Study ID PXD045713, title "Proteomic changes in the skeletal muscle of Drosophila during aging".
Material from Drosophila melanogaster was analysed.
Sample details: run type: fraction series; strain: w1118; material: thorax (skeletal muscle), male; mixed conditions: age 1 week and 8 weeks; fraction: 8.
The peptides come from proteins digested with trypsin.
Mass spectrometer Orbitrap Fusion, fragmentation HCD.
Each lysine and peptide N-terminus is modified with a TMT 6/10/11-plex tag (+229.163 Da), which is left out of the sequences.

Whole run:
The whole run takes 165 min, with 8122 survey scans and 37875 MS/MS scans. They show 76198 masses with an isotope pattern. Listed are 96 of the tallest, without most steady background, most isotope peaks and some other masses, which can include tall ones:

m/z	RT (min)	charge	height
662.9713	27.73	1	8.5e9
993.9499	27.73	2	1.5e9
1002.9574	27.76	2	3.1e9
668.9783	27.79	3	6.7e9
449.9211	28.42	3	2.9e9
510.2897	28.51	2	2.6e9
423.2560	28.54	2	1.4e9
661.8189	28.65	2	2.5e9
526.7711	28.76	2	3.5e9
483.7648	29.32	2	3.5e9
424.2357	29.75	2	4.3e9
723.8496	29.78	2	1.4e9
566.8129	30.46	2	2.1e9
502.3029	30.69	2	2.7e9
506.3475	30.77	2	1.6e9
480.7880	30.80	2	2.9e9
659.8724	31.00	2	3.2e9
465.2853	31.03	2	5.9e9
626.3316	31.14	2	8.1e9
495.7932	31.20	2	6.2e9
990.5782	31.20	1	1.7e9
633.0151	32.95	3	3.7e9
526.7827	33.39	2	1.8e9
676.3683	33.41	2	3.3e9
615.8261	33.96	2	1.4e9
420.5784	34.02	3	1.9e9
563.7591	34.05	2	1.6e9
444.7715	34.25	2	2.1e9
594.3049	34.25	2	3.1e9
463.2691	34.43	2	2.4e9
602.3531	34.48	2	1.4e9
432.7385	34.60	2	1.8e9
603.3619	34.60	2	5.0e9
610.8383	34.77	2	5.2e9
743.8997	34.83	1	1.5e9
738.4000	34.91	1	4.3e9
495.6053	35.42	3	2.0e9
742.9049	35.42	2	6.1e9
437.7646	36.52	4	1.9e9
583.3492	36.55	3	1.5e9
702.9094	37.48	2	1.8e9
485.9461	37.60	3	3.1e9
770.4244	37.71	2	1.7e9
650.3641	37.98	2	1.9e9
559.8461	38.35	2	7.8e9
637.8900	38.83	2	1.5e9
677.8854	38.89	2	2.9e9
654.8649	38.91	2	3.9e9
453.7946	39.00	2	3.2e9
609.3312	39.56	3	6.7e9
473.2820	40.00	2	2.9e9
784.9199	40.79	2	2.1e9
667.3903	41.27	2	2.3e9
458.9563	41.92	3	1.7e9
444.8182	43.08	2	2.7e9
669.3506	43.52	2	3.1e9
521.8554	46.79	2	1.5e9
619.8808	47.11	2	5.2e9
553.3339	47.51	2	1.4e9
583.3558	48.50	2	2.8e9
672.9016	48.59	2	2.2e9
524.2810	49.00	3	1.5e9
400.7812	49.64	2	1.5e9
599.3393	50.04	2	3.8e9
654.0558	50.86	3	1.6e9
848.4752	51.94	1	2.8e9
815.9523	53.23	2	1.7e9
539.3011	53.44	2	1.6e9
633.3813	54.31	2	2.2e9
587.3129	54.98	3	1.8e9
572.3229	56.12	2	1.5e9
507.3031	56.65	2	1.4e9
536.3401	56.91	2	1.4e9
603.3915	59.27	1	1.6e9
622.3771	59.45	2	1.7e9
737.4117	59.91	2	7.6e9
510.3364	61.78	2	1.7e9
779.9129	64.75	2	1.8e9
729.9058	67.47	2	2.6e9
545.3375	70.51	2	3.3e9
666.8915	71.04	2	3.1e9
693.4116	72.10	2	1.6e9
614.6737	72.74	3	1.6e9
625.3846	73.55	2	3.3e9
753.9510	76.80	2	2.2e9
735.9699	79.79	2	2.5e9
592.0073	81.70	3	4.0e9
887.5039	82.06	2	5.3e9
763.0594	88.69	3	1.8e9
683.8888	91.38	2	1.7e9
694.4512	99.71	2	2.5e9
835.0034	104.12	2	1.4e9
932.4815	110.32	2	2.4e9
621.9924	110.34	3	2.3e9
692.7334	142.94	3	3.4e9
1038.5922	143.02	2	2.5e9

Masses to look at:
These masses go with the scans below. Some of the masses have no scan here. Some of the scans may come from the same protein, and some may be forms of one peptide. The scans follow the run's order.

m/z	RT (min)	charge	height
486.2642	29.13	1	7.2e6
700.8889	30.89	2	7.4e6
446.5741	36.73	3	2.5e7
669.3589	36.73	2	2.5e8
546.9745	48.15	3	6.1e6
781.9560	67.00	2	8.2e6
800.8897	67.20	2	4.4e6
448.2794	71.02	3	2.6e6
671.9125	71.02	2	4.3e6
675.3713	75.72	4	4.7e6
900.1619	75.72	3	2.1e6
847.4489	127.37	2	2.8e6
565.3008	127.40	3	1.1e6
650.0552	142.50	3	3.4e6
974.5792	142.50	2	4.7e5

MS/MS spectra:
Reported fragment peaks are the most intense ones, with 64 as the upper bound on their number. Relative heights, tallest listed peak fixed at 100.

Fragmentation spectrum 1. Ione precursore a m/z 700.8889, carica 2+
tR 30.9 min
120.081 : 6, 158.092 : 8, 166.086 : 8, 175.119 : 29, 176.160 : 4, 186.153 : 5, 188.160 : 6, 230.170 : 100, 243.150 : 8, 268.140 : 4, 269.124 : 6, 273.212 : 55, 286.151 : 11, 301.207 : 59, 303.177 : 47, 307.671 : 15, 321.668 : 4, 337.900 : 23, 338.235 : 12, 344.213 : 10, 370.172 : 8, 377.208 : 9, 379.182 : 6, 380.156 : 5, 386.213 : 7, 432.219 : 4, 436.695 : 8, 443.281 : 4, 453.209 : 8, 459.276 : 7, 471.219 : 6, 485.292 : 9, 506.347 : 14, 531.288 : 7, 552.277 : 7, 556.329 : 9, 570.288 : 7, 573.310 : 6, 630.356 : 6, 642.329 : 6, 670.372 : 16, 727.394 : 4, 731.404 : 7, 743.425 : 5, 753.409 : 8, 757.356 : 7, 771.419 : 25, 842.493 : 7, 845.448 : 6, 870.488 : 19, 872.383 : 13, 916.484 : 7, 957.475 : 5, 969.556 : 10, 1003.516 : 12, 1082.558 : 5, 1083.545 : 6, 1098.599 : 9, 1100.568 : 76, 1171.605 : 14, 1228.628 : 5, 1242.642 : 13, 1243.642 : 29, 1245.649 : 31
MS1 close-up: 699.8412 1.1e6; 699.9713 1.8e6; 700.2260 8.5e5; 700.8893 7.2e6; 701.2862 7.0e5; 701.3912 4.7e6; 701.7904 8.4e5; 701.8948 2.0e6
Peptide: APSANTVVEQR [99%]
Labelled peaks:
120.081 : 6 <n/a>, 158.092 : 8 <y1-NH3>, 166.086 : 8 <n/a>, 175.119 : 29 <y1>, 176.160 : 4 <n/a>, 186.153 : 5 <n/a>, 188.160 : 6 <n/a>, 230.170 : 100 <cleaved tag>, 243.150 : 8 <n/a>, 268.140 : 4 <n/a>, 269.124 : 6 <n/a>, 273.212 : 55 <a1>, 286.151 : 11 <y2-NH3>, 301.207 : 59 <b1>, 303.177 : 47 <y2>, 307.671 : 15 <n/a>, 321.668 : 4 <n/a>, 337.900 : 23 <n/a>, 338.235 : 12 <n/a>, 344.213 : 10 <n/a>, 370.172 : 8 <internal-PSAN>, 377.208 : 9 <n/a>, 379.182 : 6 <n/a>, 380.156 : 5 <n/a>, 386.213 : 7 <n/a>, 432.219 : 4 <y3>, 436.695 : 8 <n/a>, 443.281 : 4 <n/a>, 453.209 : 8 <n/a>, 459.276 : 7 <n/a>, 471.219 : 6 <internal-PSANT>, 485.292 : 9 <b3>, 506.347 : 14 <n/a>, 531.288 : 7 <y4>, 552.277 : 7 <n/a>, 556.329 : 9 <b4>, 570.288 : 7 <internal-PSANTV>, 573.310 : 6 <n/a>, 630.356 : 6 <y5>, 642.329 : 6 <n/a>, 670.372 : 16 <b5>, 727.394 : 4 <n/a>, 731.404 : 7 <y6>, 743.425 : 5 <a6>, 753.409 : 8 <b6-H2O>, 757.356 : 7 <n/a>, 771.419 : 25 <b6>, 842.493 : 7 <a7>, 845.448 : 6 <y7>, 870.488 : 19 <b7>, 872.383 : 13 <n/a>, 916.484 : 7 <y8>, 957.475 : 5 <n/a>, 969.556 : 10 <b8>, 1003.516 : 12 <y9>, 1082.558 : 5 <y10-H2O>, 1083.545 : 6 <y10-NH3>, 1098.599 : 9 <b9>, 1100.568 : 76 <y10>, 1171.605 : 14 <n/a>, 1228.628 : 5 <n/a>, 1242.642 : 13 <n/a>, 1243.642 : 29 <n/a>, 1245.649 : 31 <n/a>

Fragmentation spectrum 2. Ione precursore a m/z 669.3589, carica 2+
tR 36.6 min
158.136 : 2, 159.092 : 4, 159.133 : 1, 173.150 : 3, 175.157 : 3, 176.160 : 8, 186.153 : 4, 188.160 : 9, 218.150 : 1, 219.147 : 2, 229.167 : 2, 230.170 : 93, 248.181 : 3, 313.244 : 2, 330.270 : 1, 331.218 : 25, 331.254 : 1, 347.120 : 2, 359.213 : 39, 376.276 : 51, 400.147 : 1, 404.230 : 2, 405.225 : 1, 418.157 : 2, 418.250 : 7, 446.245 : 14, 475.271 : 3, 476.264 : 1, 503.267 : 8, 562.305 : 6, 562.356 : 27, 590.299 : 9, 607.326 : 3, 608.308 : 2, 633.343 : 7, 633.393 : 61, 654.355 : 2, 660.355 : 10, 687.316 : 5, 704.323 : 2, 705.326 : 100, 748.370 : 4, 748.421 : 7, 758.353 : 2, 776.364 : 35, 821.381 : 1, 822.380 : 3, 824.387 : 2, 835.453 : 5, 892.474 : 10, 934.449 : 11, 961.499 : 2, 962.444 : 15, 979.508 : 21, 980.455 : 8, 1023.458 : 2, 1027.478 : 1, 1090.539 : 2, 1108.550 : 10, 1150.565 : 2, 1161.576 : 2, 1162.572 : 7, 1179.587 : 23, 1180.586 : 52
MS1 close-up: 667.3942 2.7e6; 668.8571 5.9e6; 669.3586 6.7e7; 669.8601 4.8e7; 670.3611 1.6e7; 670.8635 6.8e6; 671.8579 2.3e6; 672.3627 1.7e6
Peptide: ESGSDAWK [99%]
Labelled peaks:
158.136 : 2 <n/a>, 159.092 : 4 <imm W>, 159.133 : 1 <n/a>, 173.150 : 3 <n/a>, 175.157 : 3 <n/a>, 176.160 : 8 <n/a>, 186.153 : 4 <n/a>, 188.160 : 9 <n/a>, 218.150 : 1 <n/a>, 219.147 : 2 <n/a>, 229.167 : 2 <n/a>, 230.170 : 93 <cleaved tag>, 248.181 : 3 <n/a>, 313.244 : 2 <n/a>, 330.270 : 1 <n/a>, 331.218 : 25 <a1>, 331.254 : 1 <n/a>, 347.120 : 2 <internal-SGSD>, 359.213 : 39 <b1>, 376.276 : 51 <y1>, 400.147 : 1 <n/a>, 404.230 : 2 <n/a>, 405.225 : 1 <n/a>, 418.157 : 2 <n/a>, 418.250 : 7 <a2>, 446.245 : 14 <b2>, 475.271 : 3 <a3>, 476.264 : 1 <n/a>, 503.267 : 8 <b3>, 562.305 : 6 <a4>, 562.356 : 27 <y2>, 590.299 : 9 <b4>, 607.326 : 3 <n/a>, 608.308 : 2 <n/a>, 633.343 : 7 <n/a>, 633.393 : 61 <y3>, 654.355 : 2 <n/a>, 660.355 : 10 <precursor-H2O++>, 687.316 : 5 <b5-H2O>, 704.323 : 2 <n/a>, 705.326 : 100 <b5>, 748.370 : 4 <a6>, 748.421 : 7 <y4>, 758.353 : 2 <b6-H2O>, 776.364 : 35 <b6>, 821.381 : 1 <n/a>, 822.380 : 3 <n/a>, 824.387 : 2 <n/a>, 835.453 : 5 <y5>, 892.474 : 10 <y6>, 934.449 : 11 <a7>, 961.499 : 2 <y7-H2O>, 962.444 : 15 <b7>, 979.508 : 21 <y7>, 980.455 : 8 <n/a>, 1023.458 : 2 <n/a>, 1027.478 : 1 <n/a>, 1090.539 : 2 <n/a>, 1108.550 : 10 <n/a>, 1150.565 : 2 <n/a>, 1161.576 : 2 <n/a>, 1162.572 : 7 <n/a>, 1179.587 : 23 <n/a>, 1180.586 : 52 <n/a>

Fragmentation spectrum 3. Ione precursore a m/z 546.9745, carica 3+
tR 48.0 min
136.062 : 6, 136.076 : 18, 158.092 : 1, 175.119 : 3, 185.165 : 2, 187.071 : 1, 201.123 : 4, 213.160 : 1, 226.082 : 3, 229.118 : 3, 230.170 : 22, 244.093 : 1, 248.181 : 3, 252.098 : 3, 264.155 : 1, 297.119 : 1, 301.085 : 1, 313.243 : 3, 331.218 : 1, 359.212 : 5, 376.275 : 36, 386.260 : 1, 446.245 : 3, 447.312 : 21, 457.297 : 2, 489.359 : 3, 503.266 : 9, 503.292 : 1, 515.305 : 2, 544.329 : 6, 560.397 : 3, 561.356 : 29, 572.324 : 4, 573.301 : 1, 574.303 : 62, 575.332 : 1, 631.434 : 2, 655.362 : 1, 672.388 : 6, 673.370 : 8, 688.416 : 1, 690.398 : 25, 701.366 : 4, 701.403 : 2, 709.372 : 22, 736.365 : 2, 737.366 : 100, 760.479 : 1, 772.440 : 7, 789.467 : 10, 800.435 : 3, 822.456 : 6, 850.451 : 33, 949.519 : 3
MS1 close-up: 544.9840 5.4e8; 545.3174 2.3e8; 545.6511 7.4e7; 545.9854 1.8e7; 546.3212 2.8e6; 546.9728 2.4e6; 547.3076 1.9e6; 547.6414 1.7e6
Peptide: ESGAYIVENAK [99%]
Labelled peaks:
136.062 : 6 <n/a>, 136.076 : 18 <imm Y>, 158.092 : 1 <n/a>, 175.119 : 3 <n/a>, 185.165 : 2 <internal-IV-CO>, 187.071 : 1 <n/a>, 201.123 : 4 <internal-VE-CO>, 213.160 : 1 <internal-IV>, 226.082 : 3 <internal-EN-H2O>, 229.118 : 3 <internal-VE>, 230.170 : 22 <cleaved tag>, 244.093 : 1 <internal-EN>, 248.181 : 3 <n/a>, 252.098 : 3 <n/a>, 264.155 : 1 <n/a>, 297.119 : 1 <n/a>, 301.085 : 1 <n/a>, 313.243 : 3 <n/a>, 331.218 : 1 <a1>, 359.212 : 5 <b1>, 376.275 : 36 <y1>, 386.260 : 1 <n/a>, 446.245 : 3 <b2>, 447.312 : 21 <y2>, 457.297 : 2 <n/a>, 489.359 : 3 <n/a>, 503.266 : 9 <b3>, 503.292 : 1 <n/a>, 515.305 : 2 <n/a>, 544.329 : 6 <y3-NH3>, 560.397 : 3 <n/a>, 561.356 : 29 <y3>, 572.324 : 4 <n/a>, 573.301 : 1 <n/a>, 574.303 : 62 <b4>, 575.332 : 1 <n/a>, 631.434 : 2 <n/a>, 655.362 : 1 <n/a>, 672.388 : 6 <y4-H2O>, 673.370 : 8 <y4-NH3>, 688.416 : 1 <n/a>, 690.398 : 25 <y4>, 701.366 : 4 <n/a>, 701.403 : 2 <n/a>, 709.372 : 22 <a5>, 736.365 : 2 <n/a>, 737.366 : 100 <b5>, 760.479 : 1 <n/a>, 772.440 : 7 <y5-NH3>, 789.467 : 10 <y5>, 800.435 : 3 <n/a>, 822.456 : 6 <a6>, 850.451 : 33 <b6>, 949.519 : 3 <b7>

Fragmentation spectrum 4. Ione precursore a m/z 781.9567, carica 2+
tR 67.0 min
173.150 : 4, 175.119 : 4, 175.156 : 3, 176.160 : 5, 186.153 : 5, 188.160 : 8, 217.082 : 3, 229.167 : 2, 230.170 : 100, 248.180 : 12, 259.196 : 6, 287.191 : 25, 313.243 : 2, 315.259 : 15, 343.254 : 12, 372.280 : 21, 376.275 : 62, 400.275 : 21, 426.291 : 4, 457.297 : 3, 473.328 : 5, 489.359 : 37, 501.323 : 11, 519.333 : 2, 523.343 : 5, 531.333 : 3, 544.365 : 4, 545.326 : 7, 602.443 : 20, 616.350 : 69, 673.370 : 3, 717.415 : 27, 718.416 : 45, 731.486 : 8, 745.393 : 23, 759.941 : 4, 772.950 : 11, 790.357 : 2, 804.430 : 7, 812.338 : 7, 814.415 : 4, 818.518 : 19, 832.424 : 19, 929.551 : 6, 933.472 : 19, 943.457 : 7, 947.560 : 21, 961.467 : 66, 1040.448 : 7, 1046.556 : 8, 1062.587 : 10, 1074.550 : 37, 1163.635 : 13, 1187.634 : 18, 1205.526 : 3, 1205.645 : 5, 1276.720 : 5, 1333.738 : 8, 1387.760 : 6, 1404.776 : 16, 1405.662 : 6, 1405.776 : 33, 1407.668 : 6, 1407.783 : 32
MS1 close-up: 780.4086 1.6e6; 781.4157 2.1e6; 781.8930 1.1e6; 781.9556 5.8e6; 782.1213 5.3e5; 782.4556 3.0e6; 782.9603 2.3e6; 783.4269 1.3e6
Peptide: GLTDESEILK [99%]
Labelled peaks:
173.150 : 4 <n/a>, 175.119 : 4 <n/a>, 175.156 : 3 <n/a>, 176.160 : 5 <n/a>, 186.153 : 5 <n/a>, 188.160 : 8 <n/a>, 217.082 : 3 <internal-TD>, 229.167 : 2 <n/a>, 230.170 : 100 <cleaved tag>, 248.180 : 12 <n/a>, 259.196 : 6 <a1>, 287.191 : 25 <b1>, 313.243 : 2 <n/a>, 315.259 : 15 <n/a>, 343.254 : 12 <n/a>, 372.280 : 21 <a2>, 376.275 : 62 <y1>, 400.275 : 21 <b2>, 426.291 : 4 <n/a>, 457.297 : 3 <n/a>, 473.328 : 5 <a3>, 489.359 : 37 <y2>, 501.323 : 11 <b3>, 519.333 : 2 <n/a>, 523.343 : 5 <n/a>, 531.333 : 3 <n/a>, 544.365 : 4 <n/a>, 545.326 : 7 <n/a>, 602.443 : 20 <y3>, 616.350 : 69 <b4>, 673.370 : 3 <n/a>, 717.415 : 27 <n/a>, 718.416 : 45 <n/a>, 731.486 : 8 <y4>, 745.393 : 23 <b5>, 759.941 : 4 <n/a>, 772.950 : 11 <precursor-H2O++>, 790.357 : 2 <n/a>, 804.430 : 7 <a6>, 812.338 : 7 <n/a>, 814.415 : 4 <b6-H2O>, 818.518 : 19 <y5>, 832.424 : 19 <b6>, 929.551 : 6 <y6-H2O>, 933.472 : 19 <a7>, 943.457 : 7 <b7-H2O>, 947.560 : 21 <y6>, 961.467 : 66 <b7>, 1040.448 : 7 <n/a>, 1046.556 : 8 <a8>, 1062.587 : 10 <y7>, 1074.550 : 37 <b8>, 1163.635 : 13 <y8>, 1187.634 : 18 <b9>, 1205.526 : 3 <n/a>, 1205.645 : 5 <n/a>, 1276.720 : 5 <y9>, 1333.738 : 8 <n/a>, 1387.760 : 6 <n/a>, 1404.776 : 16 <n/a>, 1405.662 : 6 <n/a>, 1405.776 : 33 <n/a>, 1407.668 : 6 <n/a>, 1407.783 : 32 <n/a>

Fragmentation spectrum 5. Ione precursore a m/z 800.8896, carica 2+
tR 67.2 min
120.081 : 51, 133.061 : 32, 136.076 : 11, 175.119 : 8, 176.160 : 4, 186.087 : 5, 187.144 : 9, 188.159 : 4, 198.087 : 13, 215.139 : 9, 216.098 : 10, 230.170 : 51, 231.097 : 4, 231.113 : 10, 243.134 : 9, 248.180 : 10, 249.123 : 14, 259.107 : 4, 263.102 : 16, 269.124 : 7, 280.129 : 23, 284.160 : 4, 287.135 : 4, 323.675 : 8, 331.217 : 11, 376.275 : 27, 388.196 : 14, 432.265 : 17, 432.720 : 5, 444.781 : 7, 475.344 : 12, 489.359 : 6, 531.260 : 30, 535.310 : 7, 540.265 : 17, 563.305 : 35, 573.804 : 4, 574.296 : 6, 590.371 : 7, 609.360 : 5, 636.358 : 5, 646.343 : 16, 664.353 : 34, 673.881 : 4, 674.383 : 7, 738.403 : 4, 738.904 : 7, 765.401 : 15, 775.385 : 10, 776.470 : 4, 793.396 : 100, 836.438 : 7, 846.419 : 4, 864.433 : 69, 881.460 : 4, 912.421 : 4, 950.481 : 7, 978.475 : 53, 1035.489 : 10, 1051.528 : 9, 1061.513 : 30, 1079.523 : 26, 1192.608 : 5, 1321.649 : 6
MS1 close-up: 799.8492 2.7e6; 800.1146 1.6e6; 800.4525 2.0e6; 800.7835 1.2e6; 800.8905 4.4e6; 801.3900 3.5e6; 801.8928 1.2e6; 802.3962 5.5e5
Peptide: TTMTEANTLEFN [99%]
Labelled peaks:
120.081 : 51 <imm F>, 133.061 : 32 <y1>, 136.076 : 11 <n/a>, 175.119 : 8 <n/a>, 176.160 : 4 <n/a>, 186.087 : 5 <internal-AN>, 187.144 : 9 <internal-TL-CO>, 188.159 : 4 <n/a>, 198.087 : 13 <internal-NT-H2O>, 215.139 : 9 <internal-TL>, 216.098 : 10 <internal-NT>, 230.170 : 51 <cleaved tag>, 231.097 : 4 <internal-TE>, 231.113 : 10 <n/a>, 243.134 : 9 <internal-LE>, 248.180 : 10 <n/a>, 249.123 : 14 <n/a>, 259.107 : 4 <n/a>, 263.102 : 16 <y2-NH3>, 269.124 : 7 <internal-ANT-H2O>, 280.129 : 23 <y2>, 284.160 : 4 <n/a>, 287.135 : 4 <internal-ANT>, 323.675 : 8 <n/a>, 331.217 : 11 <b1>, 376.275 : 27 <n/a>, 388.196 : 14 <n/a>, 432.265 : 17 <b2>, 432.720 : 5 <n/a>, 444.781 : 7 <n/a>, 475.344 : 12 <n/a>, 489.359 : 6 <n/a>, 531.260 : 30 <n/a>, 535.310 : 7 <a3>, 540.265 : 17 <n/a>, 563.305 : 35 <b3>, 573.804 : 4 <n/a>, 574.296 : 6 <n/a>, 590.371 : 7 <n/a>, 609.360 : 5 <n/a>, 636.358 : 5 <a4>, 646.343 : 16 <b4-H2O>, 664.353 : 34 <b4>, 673.881 : 4 <n/a>, 674.383 : 7 <n/a>, 738.403 : 4 <n/a>, 738.904 : 7 <n/a>, 765.401 : 15 <a5>, 775.385 : 10 <b5-H2O>, 776.470 : 4 <n/a>, 793.396 : 100 <b5>, 836.438 : 7 <a6>, 846.419 : 4 <b6-H2O>, 864.433 : 69 <b6>, 881.460 : 4 <n/a>, 912.421 : 4 <n/a>, 950.481 : 7 <a7>, 978.475 : 53 <b7>, 1035.489 : 10 <n/a>, 1051.528 : 9 <a8>, 1061.513 : 30 <b8-H2O>, 1079.523 : 26 <b8>, 1192.608 : 5 <b9>, 1321.649 : 6 <b10>

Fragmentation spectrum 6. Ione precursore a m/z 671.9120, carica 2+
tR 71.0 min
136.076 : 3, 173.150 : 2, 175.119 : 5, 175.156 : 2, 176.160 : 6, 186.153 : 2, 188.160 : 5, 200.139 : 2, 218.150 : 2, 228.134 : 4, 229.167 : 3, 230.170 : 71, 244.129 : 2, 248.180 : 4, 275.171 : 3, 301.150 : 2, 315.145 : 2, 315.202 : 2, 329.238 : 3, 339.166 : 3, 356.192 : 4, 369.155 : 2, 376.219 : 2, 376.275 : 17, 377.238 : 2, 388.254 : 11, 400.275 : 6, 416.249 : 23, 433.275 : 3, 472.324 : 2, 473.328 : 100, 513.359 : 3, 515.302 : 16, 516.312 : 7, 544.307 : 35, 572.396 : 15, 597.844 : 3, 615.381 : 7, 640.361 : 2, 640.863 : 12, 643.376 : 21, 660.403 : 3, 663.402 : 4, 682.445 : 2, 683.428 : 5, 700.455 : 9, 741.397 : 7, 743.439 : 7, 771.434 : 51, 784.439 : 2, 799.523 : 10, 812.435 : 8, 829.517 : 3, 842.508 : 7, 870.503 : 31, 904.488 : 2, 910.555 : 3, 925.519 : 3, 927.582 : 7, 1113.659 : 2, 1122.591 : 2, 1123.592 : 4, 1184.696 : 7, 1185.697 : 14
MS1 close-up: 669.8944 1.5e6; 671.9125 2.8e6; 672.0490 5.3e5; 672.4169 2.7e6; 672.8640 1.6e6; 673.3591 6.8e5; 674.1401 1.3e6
Peptide: WQVQVPK [90%]
Labelled peaks:
136.076 : 3 <n/a>, 173.150 : 2 <n/a>, 175.119 : 5 <n/a>, 175.156 : 2 <n/a>, 176.160 : 6 <n/a>, 186.153 : 2 <n/a>, 188.160 : 5 <n/a>, 200.139 : 2 <internal-QV-CO>, 218.150 : 2 <n/a>, 228.134 : 4 <internal-QV>, 229.167 : 3 <n/a>, 230.170 : 71 <cleaved tag>, 244.129 : 2 <n/a>, 248.180 : 4 <n/a>, 275.171 : 3 <n/a>, 301.150 : 2 <n/a>, 315.145 : 2 <n/a>, 315.202 : 2 <n/a>, 329.238 : 3 <n/a>, 339.166 : 3 <n/a>, 356.192 : 4 <internal-QVQ>, 369.155 : 2 <n/a>, 376.219 : 2 <n/a>, 376.275 : 17 <y1>, 377.238 : 2 <n/a>, 388.254 : 11 <a1>, 400.275 : 6 <n/a>, 416.249 : 23 <b1>, 433.275 : 3 <n/a>, 472.324 : 2 <n/a>, 473.328 : 100 <y2>, 513.359 : 3 <n/a>, 515.302 : 16 <n/a>, 516.312 : 7 <a2>, 544.307 : 35 <b2>, 572.396 : 15 <y3>, 597.844 : 3 <n/a>, 615.381 : 7 <a3>, 640.361 : 2 <n/a>, 640.863 : 12 <n/a>, 643.376 : 21 <b3>, 660.403 : 3 <n/a>, 663.402 : 4 <precursor-NH3++>, 682.445 : 2 <y4-H2O>, 683.428 : 5 <y4-NH3>, 700.455 : 9 <y4>, 741.397 : 7 <n/a>, 743.439 : 7 <a4>, 771.434 : 51 <b4>, 784.439 : 2 <n/a>, 799.523 : 10 <y5>, 812.435 : 8 <n/a>, 829.517 : 3 <n/a>, 842.508 : 7 <a5>, 870.503 : 31 <b5>, 904.488 : 2 <n/a>, 910.555 : 3 <y6-NH3>, 925.519 : 3 <n/a>, 927.582 : 7 <y6>, 1113.659 : 2 <n/a>, 1122.591 : 2 <n/a>, 1123.592 : 4 <n/a>, 1184.696 : 7 <n/a>, 1185.697 : 14 <n/a>

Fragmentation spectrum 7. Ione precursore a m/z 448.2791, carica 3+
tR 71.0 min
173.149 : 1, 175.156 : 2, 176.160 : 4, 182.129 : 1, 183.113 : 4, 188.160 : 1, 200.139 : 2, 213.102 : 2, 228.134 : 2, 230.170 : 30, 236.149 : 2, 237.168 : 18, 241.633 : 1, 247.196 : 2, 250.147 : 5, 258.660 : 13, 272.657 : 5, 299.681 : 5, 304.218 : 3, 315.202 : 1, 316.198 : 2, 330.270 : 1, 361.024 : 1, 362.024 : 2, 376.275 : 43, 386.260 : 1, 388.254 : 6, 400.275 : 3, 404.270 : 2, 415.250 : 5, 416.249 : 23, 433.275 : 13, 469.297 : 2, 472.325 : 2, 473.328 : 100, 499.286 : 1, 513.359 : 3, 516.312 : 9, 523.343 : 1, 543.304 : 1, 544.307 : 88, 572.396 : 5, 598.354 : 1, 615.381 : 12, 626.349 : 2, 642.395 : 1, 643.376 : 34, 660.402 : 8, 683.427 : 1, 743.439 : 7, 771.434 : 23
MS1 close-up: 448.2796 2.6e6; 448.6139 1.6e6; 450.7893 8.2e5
The same neutral mass as scan 6, in a different charge state and at about the same time. Shared peaks include scan 6's b1, b2, b3, b4, y1, y2 and y3.
Peptide: WQVQVPK [99%]
Labelled peaks:
173.149 : 1 <n/a>, 175.156 : 2 <n/a>, 176.160 : 4 <n/a>, 182.129 : 1 <n/a>, 183.113 : 4 <n/a>, 188.160 : 1 <n/a>, 200.139 : 2 <internal-QV-CO>, 213.102 : 2 <n/a>, 228.134 : 2 <internal-QV>, 230.170 : 30 <cleaved tag>, 236.149 : 2 <n/a>, 237.168 : 18 <y2++>, 241.633 : 1 <n/a>, 247.196 : 2 <n/a>, 250.147 : 5 <n/a>, 258.660 : 13 <n/a>, 272.657 : 5 <n/a>, 299.681 : 5 <n/a>, 304.218 : 3 <n/a>, 315.202 : 1 <n/a>, 316.198 : 2 <n/a>, 330.270 : 1 <n/a>, 361.024 : 1 <n/a>, 362.024 : 2 <n/a>, 376.275 : 43 <y1>, 386.260 : 1 <n/a>, 388.254 : 6 <a1>, 400.275 : 3 <n/a>, 404.270 : 2 <n/a>, 415.250 : 5 <n/a>, 416.249 : 23 <b1>, 433.275 : 13 <n/a>, 469.297 : 2 <n/a>, 472.325 : 2 <n/a>, 473.328 : 100 <y2>, 499.286 : 1 <n/a>, 513.359 : 3 <n/a>, 516.312 : 9 <a2>, 523.343 : 1 <n/a>, 543.304 : 1 <n/a>, 544.307 : 88 <b2>, 572.396 : 5 <y3>, 598.354 : 1 <n/a>, 615.381 : 12 <a3>, 626.349 : 2 <b3-NH3>, 642.395 : 1 <n/a>, 643.376 : 34 <b3>, 660.402 : 8 <n/a>, 683.427 : 1 <y4-NH3>, 743.439 : 7 <a4>, 771.434 : 23 <b4>

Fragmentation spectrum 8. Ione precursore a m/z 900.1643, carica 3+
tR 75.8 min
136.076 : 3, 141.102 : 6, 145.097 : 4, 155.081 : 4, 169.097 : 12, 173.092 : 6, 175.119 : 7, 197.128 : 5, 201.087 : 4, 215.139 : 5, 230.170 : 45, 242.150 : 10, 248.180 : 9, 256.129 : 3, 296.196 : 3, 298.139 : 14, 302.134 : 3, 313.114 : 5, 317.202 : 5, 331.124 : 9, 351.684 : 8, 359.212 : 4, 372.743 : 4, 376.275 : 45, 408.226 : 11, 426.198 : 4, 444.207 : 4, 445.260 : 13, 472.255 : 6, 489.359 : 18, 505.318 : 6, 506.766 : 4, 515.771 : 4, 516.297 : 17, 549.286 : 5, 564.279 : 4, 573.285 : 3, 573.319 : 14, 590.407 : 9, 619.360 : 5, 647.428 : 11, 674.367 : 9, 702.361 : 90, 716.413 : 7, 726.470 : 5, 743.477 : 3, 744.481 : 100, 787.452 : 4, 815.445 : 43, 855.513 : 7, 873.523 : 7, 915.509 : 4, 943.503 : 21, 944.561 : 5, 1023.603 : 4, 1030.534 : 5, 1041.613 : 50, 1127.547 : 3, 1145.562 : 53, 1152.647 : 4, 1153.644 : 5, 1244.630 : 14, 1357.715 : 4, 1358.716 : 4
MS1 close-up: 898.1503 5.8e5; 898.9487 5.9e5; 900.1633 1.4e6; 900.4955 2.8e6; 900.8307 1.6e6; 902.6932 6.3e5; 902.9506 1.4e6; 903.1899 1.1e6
Peptide: SQAGELQSDVLTAQPAEPGTLK [99%]
Labelled peaks:
136.076 : 3 <n/a>, 141.102 : 6 <internal-PA-CO>, 145.097 : 4 <internal-TA-CO>, 155.081 : 4 <internal-PG>, 169.097 : 12 <internal-PA>, 173.092 : 6 <internal-TA>, 175.119 : 7 <n/a>, 197.128 : 5 <internal-LT-H2O>, 201.087 : 4 <internal-AE>, 215.139 : 5 <internal-LT>, 230.170 : 45 <cleaved tag>, 242.150 : 10 <internal-LQ>, 248.180 : 9 <n/a>, 256.129 : 3 <internal-PGT>, 296.196 : 3 <n/a>, 298.139 : 14 <internal-PAE>, 302.134 : 3 <internal-SDV>, 313.114 : 5 <internal-QSD-H2O>, 317.202 : 5 <b1>, 331.124 : 9 <internal-QSD>, 351.684 : 8 <n/a>, 359.212 : 4 <n/a>, 372.743 : 4 <y5++>, 376.275 : 45 <y1>, 408.226 : 11 <n/a>, 426.198 : 4 <internal-QPAE>, 444.207 : 4 <internal-LQSD>, 445.260 : 13 <b2>, 472.255 : 6 <n/a>, 489.359 : 18 <y2>, 505.318 : 6 <n/a>, 506.766 : 4 <n/a>, 515.771 : 4 <n/a>, 516.297 : 17 <b3>, 549.286 : 5 <n/a>, 564.279 : 4 <n/a>, 573.285 : 3 <n/a>, 573.319 : 14 <b4>, 590.407 : 9 <y3>, 619.360 : 5 <n/a>, 647.428 : 11 <y4>, 674.367 : 9 <a5>, 702.361 : 90 <b5>, 716.413 : 7 <n/a>, 726.470 : 5 <y5-H2O>, 743.477 : 3 <n/a>, 744.481 : 100 <y5>, 787.452 : 4 <a6>, 815.445 : 43 <b6>, 855.513 : 7 <y6-H2O>, 873.523 : 7 <y6>, 915.509 : 4 <a7>, 943.503 : 21 <b7>, 944.561 : 5 <y7>, 1023.603 : 4 <y8-H2O>, 1030.534 : 5 <b8>, 1041.613 : 50 <y8>, 1127.547 : 3 <b9-H2O>, 1145.562 : 53 <b9>, 1152.647 : 4 <y9-NH3>, 1153.644 : 5 <y9-NH3 M+1>, 1244.630 : 14 <b10>, 1357.715 : 4 <b11>, 1358.716 : 4 <b11 M+1>

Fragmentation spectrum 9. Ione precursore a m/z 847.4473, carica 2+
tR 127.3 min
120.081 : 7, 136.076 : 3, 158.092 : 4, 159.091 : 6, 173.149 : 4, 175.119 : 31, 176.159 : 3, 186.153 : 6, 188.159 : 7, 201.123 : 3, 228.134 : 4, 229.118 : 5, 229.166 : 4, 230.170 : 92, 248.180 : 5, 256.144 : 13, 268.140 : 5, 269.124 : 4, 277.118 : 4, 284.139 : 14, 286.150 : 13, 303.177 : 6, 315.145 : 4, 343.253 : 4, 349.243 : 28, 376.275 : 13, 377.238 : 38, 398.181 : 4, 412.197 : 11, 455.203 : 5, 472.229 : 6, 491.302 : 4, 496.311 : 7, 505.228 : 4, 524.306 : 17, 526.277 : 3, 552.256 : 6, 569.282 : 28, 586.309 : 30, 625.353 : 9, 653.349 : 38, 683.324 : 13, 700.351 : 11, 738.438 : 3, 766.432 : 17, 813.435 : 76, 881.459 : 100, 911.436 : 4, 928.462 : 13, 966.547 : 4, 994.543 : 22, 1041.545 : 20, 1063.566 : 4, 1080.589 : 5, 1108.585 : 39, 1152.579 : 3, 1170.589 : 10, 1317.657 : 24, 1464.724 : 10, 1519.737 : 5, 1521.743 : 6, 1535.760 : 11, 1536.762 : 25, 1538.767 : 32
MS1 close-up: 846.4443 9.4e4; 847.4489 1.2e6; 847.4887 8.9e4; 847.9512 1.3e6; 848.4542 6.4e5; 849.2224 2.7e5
Peptide: FFELDINPWQR [99%]
Labelled peaks:
120.081 : 7 <imm F>, 136.076 : 3 <n/a>, 158.092 : 4 <y1-NH3>, 159.091 : 6 <imm W>, 173.149 : 4 <n/a>, 175.119 : 31 <y1>, 176.159 : 3 <n/a>, 186.153 : 6 <n/a>, 188.159 : 7 <n/a>, 201.123 : 3 <internal-LD-CO>, 228.134 : 4 <internal-IN>, 229.118 : 5 <internal-LD>, 229.166 : 4 <n/a>, 230.170 : 92 <cleaved tag>, 248.180 : 5 <n/a>, 256.144 : 13 <internal-PW-CO>, 268.140 : 5 <n/a>, 269.124 : 4 <n/a>, 277.118 : 4 <internal-FE>, 284.139 : 14 <internal-PW>, 286.150 : 13 <y2-NH3>, 303.177 : 6 <y2>, 315.145 : 4 <internal-WQ>, 343.253 : 4 <n/a>, 349.243 : 28 <a1>, 376.275 : 13 <n/a>, 377.238 : 38 <b1>, 398.181 : 4 <internal-NPW>, 412.197 : 11 <internal-PWQ>, 455.203 : 5 <n/a>, 472.229 : 6 <y3-NH3>, 491.302 : 4 <n/a>, 496.311 : 7 <a2>, 505.228 : 4 <internal-FELD>, 524.306 : 17 <b2>, 526.277 : 3 <n/a>, 552.256 : 6 <n/a>, 569.282 : 28 <y4-NH3>, 586.309 : 30 <y4>, 625.353 : 9 <a3>, 653.349 : 38 <b3>, 683.324 : 13 <y5-NH3>, 700.351 : 11 <y5>, 738.438 : 3 <a4>, 766.432 : 17 <b4>, 813.435 : 76 <y6>, 881.459 : 100 <b5>, 911.436 : 4 <y7-NH3>, 928.462 : 13 <y7>, 966.547 : 4 <a6>, 994.543 : 22 <b6>, 1041.545 : 20 <y8>, 1063.566 : 4 <n/a>, 1080.589 : 5 <a7>, 1108.585 : 39 <b7>, 1152.579 : 3 <y9-H2O>, 1170.589 : 10 <y9>, 1317.657 : 24 <y10>, 1464.724 : 10 <n/a>, 1519.737 : 5 <n/a>, 1521.743 : 6 <n/a>, 1535.760 : 11 <n/a>, 1536.762 : 25 <n/a>, 1538.767 : 32 <n/a>

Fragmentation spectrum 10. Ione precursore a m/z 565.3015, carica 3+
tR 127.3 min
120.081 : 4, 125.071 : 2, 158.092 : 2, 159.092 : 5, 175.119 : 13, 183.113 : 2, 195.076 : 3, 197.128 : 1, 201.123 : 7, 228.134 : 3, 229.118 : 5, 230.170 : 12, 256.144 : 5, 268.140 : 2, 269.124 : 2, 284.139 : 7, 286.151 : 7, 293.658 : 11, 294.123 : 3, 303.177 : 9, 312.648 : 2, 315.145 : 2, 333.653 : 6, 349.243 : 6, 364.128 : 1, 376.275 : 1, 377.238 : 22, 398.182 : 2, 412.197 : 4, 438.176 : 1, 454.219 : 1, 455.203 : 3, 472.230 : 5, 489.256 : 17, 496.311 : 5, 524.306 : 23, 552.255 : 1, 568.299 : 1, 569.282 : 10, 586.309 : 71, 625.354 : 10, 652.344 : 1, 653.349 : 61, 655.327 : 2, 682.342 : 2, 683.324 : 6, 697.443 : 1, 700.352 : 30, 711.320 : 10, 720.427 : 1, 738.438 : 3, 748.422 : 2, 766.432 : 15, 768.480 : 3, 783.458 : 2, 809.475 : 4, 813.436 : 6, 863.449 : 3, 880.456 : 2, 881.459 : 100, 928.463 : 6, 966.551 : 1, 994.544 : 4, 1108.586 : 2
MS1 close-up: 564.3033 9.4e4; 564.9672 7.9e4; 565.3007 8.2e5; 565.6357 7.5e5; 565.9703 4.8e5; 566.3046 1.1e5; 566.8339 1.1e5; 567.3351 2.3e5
Same neutral mass as scan 9, at another charge and at about the same time. Shared peaks include that scan's b6, b7, y1, y2, y4, y5, y6 and y7.
Peptide: FFELDINPWQR [99%]
Labelled peaks:
120.081 : 4 <imm F>, 125.071 : 2 <n/a>, 158.092 : 2 <y1-NH3>, 159.092 : 5 <imm W>, 175.119 : 13 <y1>, 183.113 : 2 <n/a>, 195.076 : 3 <n/a>, 197.128 : 1 <n/a>, 201.123 : 7 <internal-LD-CO>, 228.134 : 3 <internal-IN>, 229.118 : 5 <internal-LD>, 230.170 : 12 <cleaved tag>, 256.144 : 5 <internal-PW-CO>, 268.140 : 2 <n/a>, 269.124 : 2 <n/a>, 284.139 : 7 <internal-PW>, 286.151 : 7 <y2-NH3>, 293.658 : 11 <y4++>, 294.123 : 3 <n/a>, 303.177 : 9 <y2>, 312.648 : 2 <n/a>, 315.145 : 2 <internal-WQ>, 333.653 : 6 <n/a>, 349.243 : 6 <a1>, 364.128 : 1 <n/a>, 376.275 : 1 <n/a>, 377.238 : 22 <b1>, 398.182 : 2 <internal-NPW>, 412.197 : 4 <internal-PWQ>, 438.176 : 1 <n/a>, 454.219 : 1 <n/a>, 455.203 : 3 <n/a>, 472.230 : 5 <y3-NH3>, 489.256 : 17 <y3>, 496.311 : 5 <a2>, 524.306 : 23 <b2>, 552.255 : 1 <n/a>, 568.299 : 1 <y4-H2O>, 569.282 : 10 <y4-NH3>, 586.309 : 71 <y4>, 625.354 : 10 <a3>, 652.344 : 1 <n/a>, 653.349 : 61 <b3>, 655.327 : 2 <n/a>, 682.342 : 2 <n/a>, 683.324 : 6 <y5-NH3>, 697.443 : 1 <n/a>, 700.352 : 30 <y5>, 711.320 : 10 <n/a>, 720.427 : 1 <n/a>, 738.438 : 3 <a4>, 748.422 : 2 <b4-H2O>, 766.432 : 15 <b4>, 768.480 : 3 <n/a>, 783.458 : 2 <n/a>, 809.475 : 4 <n/a>, 813.436 : 6 <y6>, 863.449 : 3 <b5-H2O>, 880.456 : 2 <n/a>, 881.459 : 100 <b5>, 928.463 : 6 <y7>, 966.551 : 1 <a6>, 994.544 : 4 <b6>, 1108.586 : 2 <b7>

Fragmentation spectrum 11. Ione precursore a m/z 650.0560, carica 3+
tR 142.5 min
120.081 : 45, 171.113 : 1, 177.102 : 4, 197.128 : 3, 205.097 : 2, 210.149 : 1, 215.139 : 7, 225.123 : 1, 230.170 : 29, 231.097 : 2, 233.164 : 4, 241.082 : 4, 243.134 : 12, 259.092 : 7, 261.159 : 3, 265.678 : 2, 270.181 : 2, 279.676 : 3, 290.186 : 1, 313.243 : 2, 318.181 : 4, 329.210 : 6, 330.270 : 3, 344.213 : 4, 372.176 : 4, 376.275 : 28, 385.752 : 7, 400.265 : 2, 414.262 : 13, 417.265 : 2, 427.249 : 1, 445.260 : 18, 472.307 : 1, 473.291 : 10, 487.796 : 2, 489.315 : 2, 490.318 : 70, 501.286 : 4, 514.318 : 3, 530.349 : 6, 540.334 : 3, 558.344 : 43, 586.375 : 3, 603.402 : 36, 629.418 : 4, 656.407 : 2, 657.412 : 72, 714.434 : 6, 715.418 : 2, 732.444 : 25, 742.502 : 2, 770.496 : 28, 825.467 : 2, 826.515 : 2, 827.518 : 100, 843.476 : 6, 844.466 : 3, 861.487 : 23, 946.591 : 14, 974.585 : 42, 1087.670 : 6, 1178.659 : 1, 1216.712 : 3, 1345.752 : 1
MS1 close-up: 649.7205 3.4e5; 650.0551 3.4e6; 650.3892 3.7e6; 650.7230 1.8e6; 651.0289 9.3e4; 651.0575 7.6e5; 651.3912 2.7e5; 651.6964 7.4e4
Peptide: NTIVLGFLEELNK [99%]
Labelled peaks:
120.081 : 45 <imm F>, 171.113 : 1 <internal-LG>, 177.102 : 4 <internal-GF-CO>, 197.128 : 3 <internal-TI-H2O>, 205.097 : 2 <internal-GF>, 210.149 : 1 <n/a>, 215.139 : 7 <internal-TI>, 225.123 : 1 <internal-LE-H2O>, 230.170 : 29 <cleaved tag>, 231.097 : 2 <internal-EE-CO>, 233.164 : 4 <internal-FL-CO>, 241.082 : 4 <internal-EE-H2O>, 243.134 : 12 <internal-LE>, 259.092 : 7 <internal-EE>, 261.159 : 3 <internal-FL>, 265.678 : 2 <n/a>, 270.181 : 2 <internal-VLG>, 279.676 : 3 <n/a>, 290.186 : 1 <n/a>, 313.243 : 2 <n/a>, 318.181 : 4 <internal-LGF>, 329.210 : 6 <n/a>, 330.270 : 3 <n/a>, 344.213 : 4 <b1>, 372.176 : 4 <internal-LEE>, 376.275 : 28 <y1>, 385.752 : 7 <n/a>, 400.265 : 2 <n/a>, 414.262 : 13 <n/a>, 417.265 : 2 <a2>, 427.249 : 1 <b2-H2O>, 445.260 : 18 <b2>, 472.307 : 1 <y2-H2O>, 473.291 : 10 <y2-NH3>, 487.796 : 2 <n/a>, 489.315 : 2 <n/a>, 490.318 : 70 <y2>, 501.286 : 4 <n/a>, 514.318 : 3 <n/a>, 530.349 : 6 <a3>, 540.334 : 3 <b3-H2O>, 558.344 : 43 <b3>, 586.375 : 3 <y3-NH3>, 603.402 : 36 <y3>, 629.418 : 4 <a4>, 656.407 : 2 <n/a>, 657.412 : 72 <b4>, 714.434 : 6 <y4-H2O>, 715.418 : 2 <y4-NH3>, 732.444 : 25 <y4>, 742.502 : 2 <a5>, 770.496 : 28 <b5>, 825.467 : 2 <n/a>, 826.515 : 2 <n/a>, 827.518 : 100 <b6>, 843.476 : 6 <y5-H2O>, 844.466 : 3 <y5-NH3>, 861.487 : 23 <y5>, 946.591 : 14 <a7>, 974.585 : 42 <b7>, 1087.670 : 6 <b8>, 1178.659 : 1 <y8>, 1216.712 : 3 <b9>, 1345.752 : 1 <b10>

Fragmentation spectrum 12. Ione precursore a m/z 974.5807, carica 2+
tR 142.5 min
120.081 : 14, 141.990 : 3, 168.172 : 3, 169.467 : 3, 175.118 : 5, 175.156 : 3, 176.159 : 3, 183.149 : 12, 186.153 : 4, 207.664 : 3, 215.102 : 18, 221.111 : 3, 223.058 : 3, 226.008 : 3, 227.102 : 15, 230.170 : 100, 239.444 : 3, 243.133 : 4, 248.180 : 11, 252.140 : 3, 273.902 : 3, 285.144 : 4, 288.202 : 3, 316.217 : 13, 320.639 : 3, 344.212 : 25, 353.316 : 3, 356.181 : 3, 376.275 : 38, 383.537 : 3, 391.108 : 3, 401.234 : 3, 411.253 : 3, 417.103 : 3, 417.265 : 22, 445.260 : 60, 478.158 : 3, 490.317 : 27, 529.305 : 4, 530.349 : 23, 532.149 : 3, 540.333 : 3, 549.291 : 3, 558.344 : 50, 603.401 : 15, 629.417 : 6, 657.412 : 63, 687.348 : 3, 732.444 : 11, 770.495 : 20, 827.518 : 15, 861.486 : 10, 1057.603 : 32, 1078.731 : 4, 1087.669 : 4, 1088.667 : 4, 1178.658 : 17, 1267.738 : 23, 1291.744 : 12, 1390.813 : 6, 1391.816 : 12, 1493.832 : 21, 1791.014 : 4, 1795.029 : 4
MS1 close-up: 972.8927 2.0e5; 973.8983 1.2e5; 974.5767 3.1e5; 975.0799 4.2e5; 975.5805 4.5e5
The same neutral mass as scan 11, in a different charge state and at about the same time. Recurring here: that scan's b6, b8, y1, y2, y3, y4, y5 and y8.
Peptide: NTIVLGFLEELNK [99%]
Labelled peaks:
120.081 : 14 <imm F>, 141.990 : 3 <n/a>, 168.172 : 3 <n/a>, 169.467 : 3 <n/a>, 175.118 : 5 <n/a>, 175.156 : 3 <n/a>, 176.159 : 3 <n/a>, 183.149 : 12 <n/a>, 186.153 : 4 <n/a>, 207.664 : 3 <n/a>, 215.102 : 18 <n/a>, 221.111 : 3 <n/a>, 223.058 : 3 <n/a>, 226.008 : 3 <n/a>, 227.102 : 15 <n/a>, 230.170 : 100 <cleaved tag>, 239.444 : 3 <n/a>, 243.133 : 4 <internal-LE>, 248.180 : 11 <n/a>, 252.140 : 3 <n/a>, 273.902 : 3 <n/a>, 285.144 : 4 <n/a>, 288.202 : 3 <n/a>, 316.217 : 13 <a1>, 320.639 : 3 <n/a>, 344.212 : 25 <b1>, 353.316 : 3 <n/a>, 356.181 : 3 <n/a>, 376.275 : 38 <y1>, 383.537 : 3 <n/a>, 391.108 : 3 <n/a>, 401.234 : 3 <n/a>, 411.253 : 3 <n/a>, 417.103 : 3 <n/a>, 417.265 : 22 <a2>, 445.260 : 60 <b2>, 478.158 : 3 <n/a>, 490.317 : 27 <y2>, 529.305 : 4 <n/a>, 530.349 : 23 <a3>, 532.149 : 3 <n/a>, 540.333 : 3 <b3-H2O>, 549.291 : 3 <n/a>, 558.344 : 50 <b3>, 603.401 : 15 <y3>, 629.417 : 6 <a4>, 657.412 : 63 <b4>, 687.348 : 3 <n/a>, 732.444 : 11 <y4>, 770.495 : 20 <b5>, 827.518 : 15 <b6>, 861.486 : 10 <y5>, 1057.603 : 32 <n/a>, 1078.731 : 4 <n/a>, 1087.669 : 4 <b8>, 1088.667 : 4 <b8 M+1>, 1178.658 : 17 <y8>, 1267.738 : 23 <n/a>, 1291.744 : 12 <y9>, 1390.813 : 6 <y10>, 1391.816 : 12 <n/a>, 1493.832 : 21 <n/a>, 1791.014 : 4 <n/a>, 1795.029 : 4 <n/a>

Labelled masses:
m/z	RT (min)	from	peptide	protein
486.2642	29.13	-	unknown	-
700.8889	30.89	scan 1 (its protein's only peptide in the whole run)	APSANTVVEQR	cmb (rests on one peptide)
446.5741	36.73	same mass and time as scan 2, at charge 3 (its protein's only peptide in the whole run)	ESGSDAWK	Aldh7A1 (rests on one peptide)
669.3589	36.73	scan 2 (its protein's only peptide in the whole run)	ESGSDAWK	Aldh7A1 (rests on one peptide)
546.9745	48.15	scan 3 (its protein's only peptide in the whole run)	ESGAYIVENAK	Queuosine 5'-phosphate N-glycosylase/hydrolase (Q9W2I2) (rests on one peptide)
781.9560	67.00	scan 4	GLTDESEILK	LD03464p (Q52KA6)
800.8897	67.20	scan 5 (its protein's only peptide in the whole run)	TTMTEANTLEFN	Pgr (rests on one peptide)
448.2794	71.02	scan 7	WQVQVPK	Cubn
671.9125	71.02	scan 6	WQVQVPK	Cubn
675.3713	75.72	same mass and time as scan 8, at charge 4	SQAGELQSDVLTAQPAEPGTLK	LD03464p (Q52KA6)
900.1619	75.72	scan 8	SQAGELQSDVLTAQPAEPGTLK	LD03464p (Q52KA6)
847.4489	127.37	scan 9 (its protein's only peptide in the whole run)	FFELDINPWQR	mRpS30 (rests on one peptide)
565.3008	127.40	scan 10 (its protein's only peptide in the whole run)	FFELDINPWQR	mRpS30 (rests on one peptide)
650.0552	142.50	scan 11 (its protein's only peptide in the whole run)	NTIVLGFLEELNK	Uncharacterized protein, isoform C (A0A0B4KFB8) (rests on one peptide)
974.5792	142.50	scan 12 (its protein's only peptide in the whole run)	NTIVLGFLEELNK	Uncharacterized protein, isoform C (A0A0B4KFB8) (rests on one peptide)

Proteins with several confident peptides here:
- Scans 4 and 8: 2 peptides of LD03464p (CG8841, Q52KA6). These scans cover residues 694-715 and 829-838 of its 901 residues.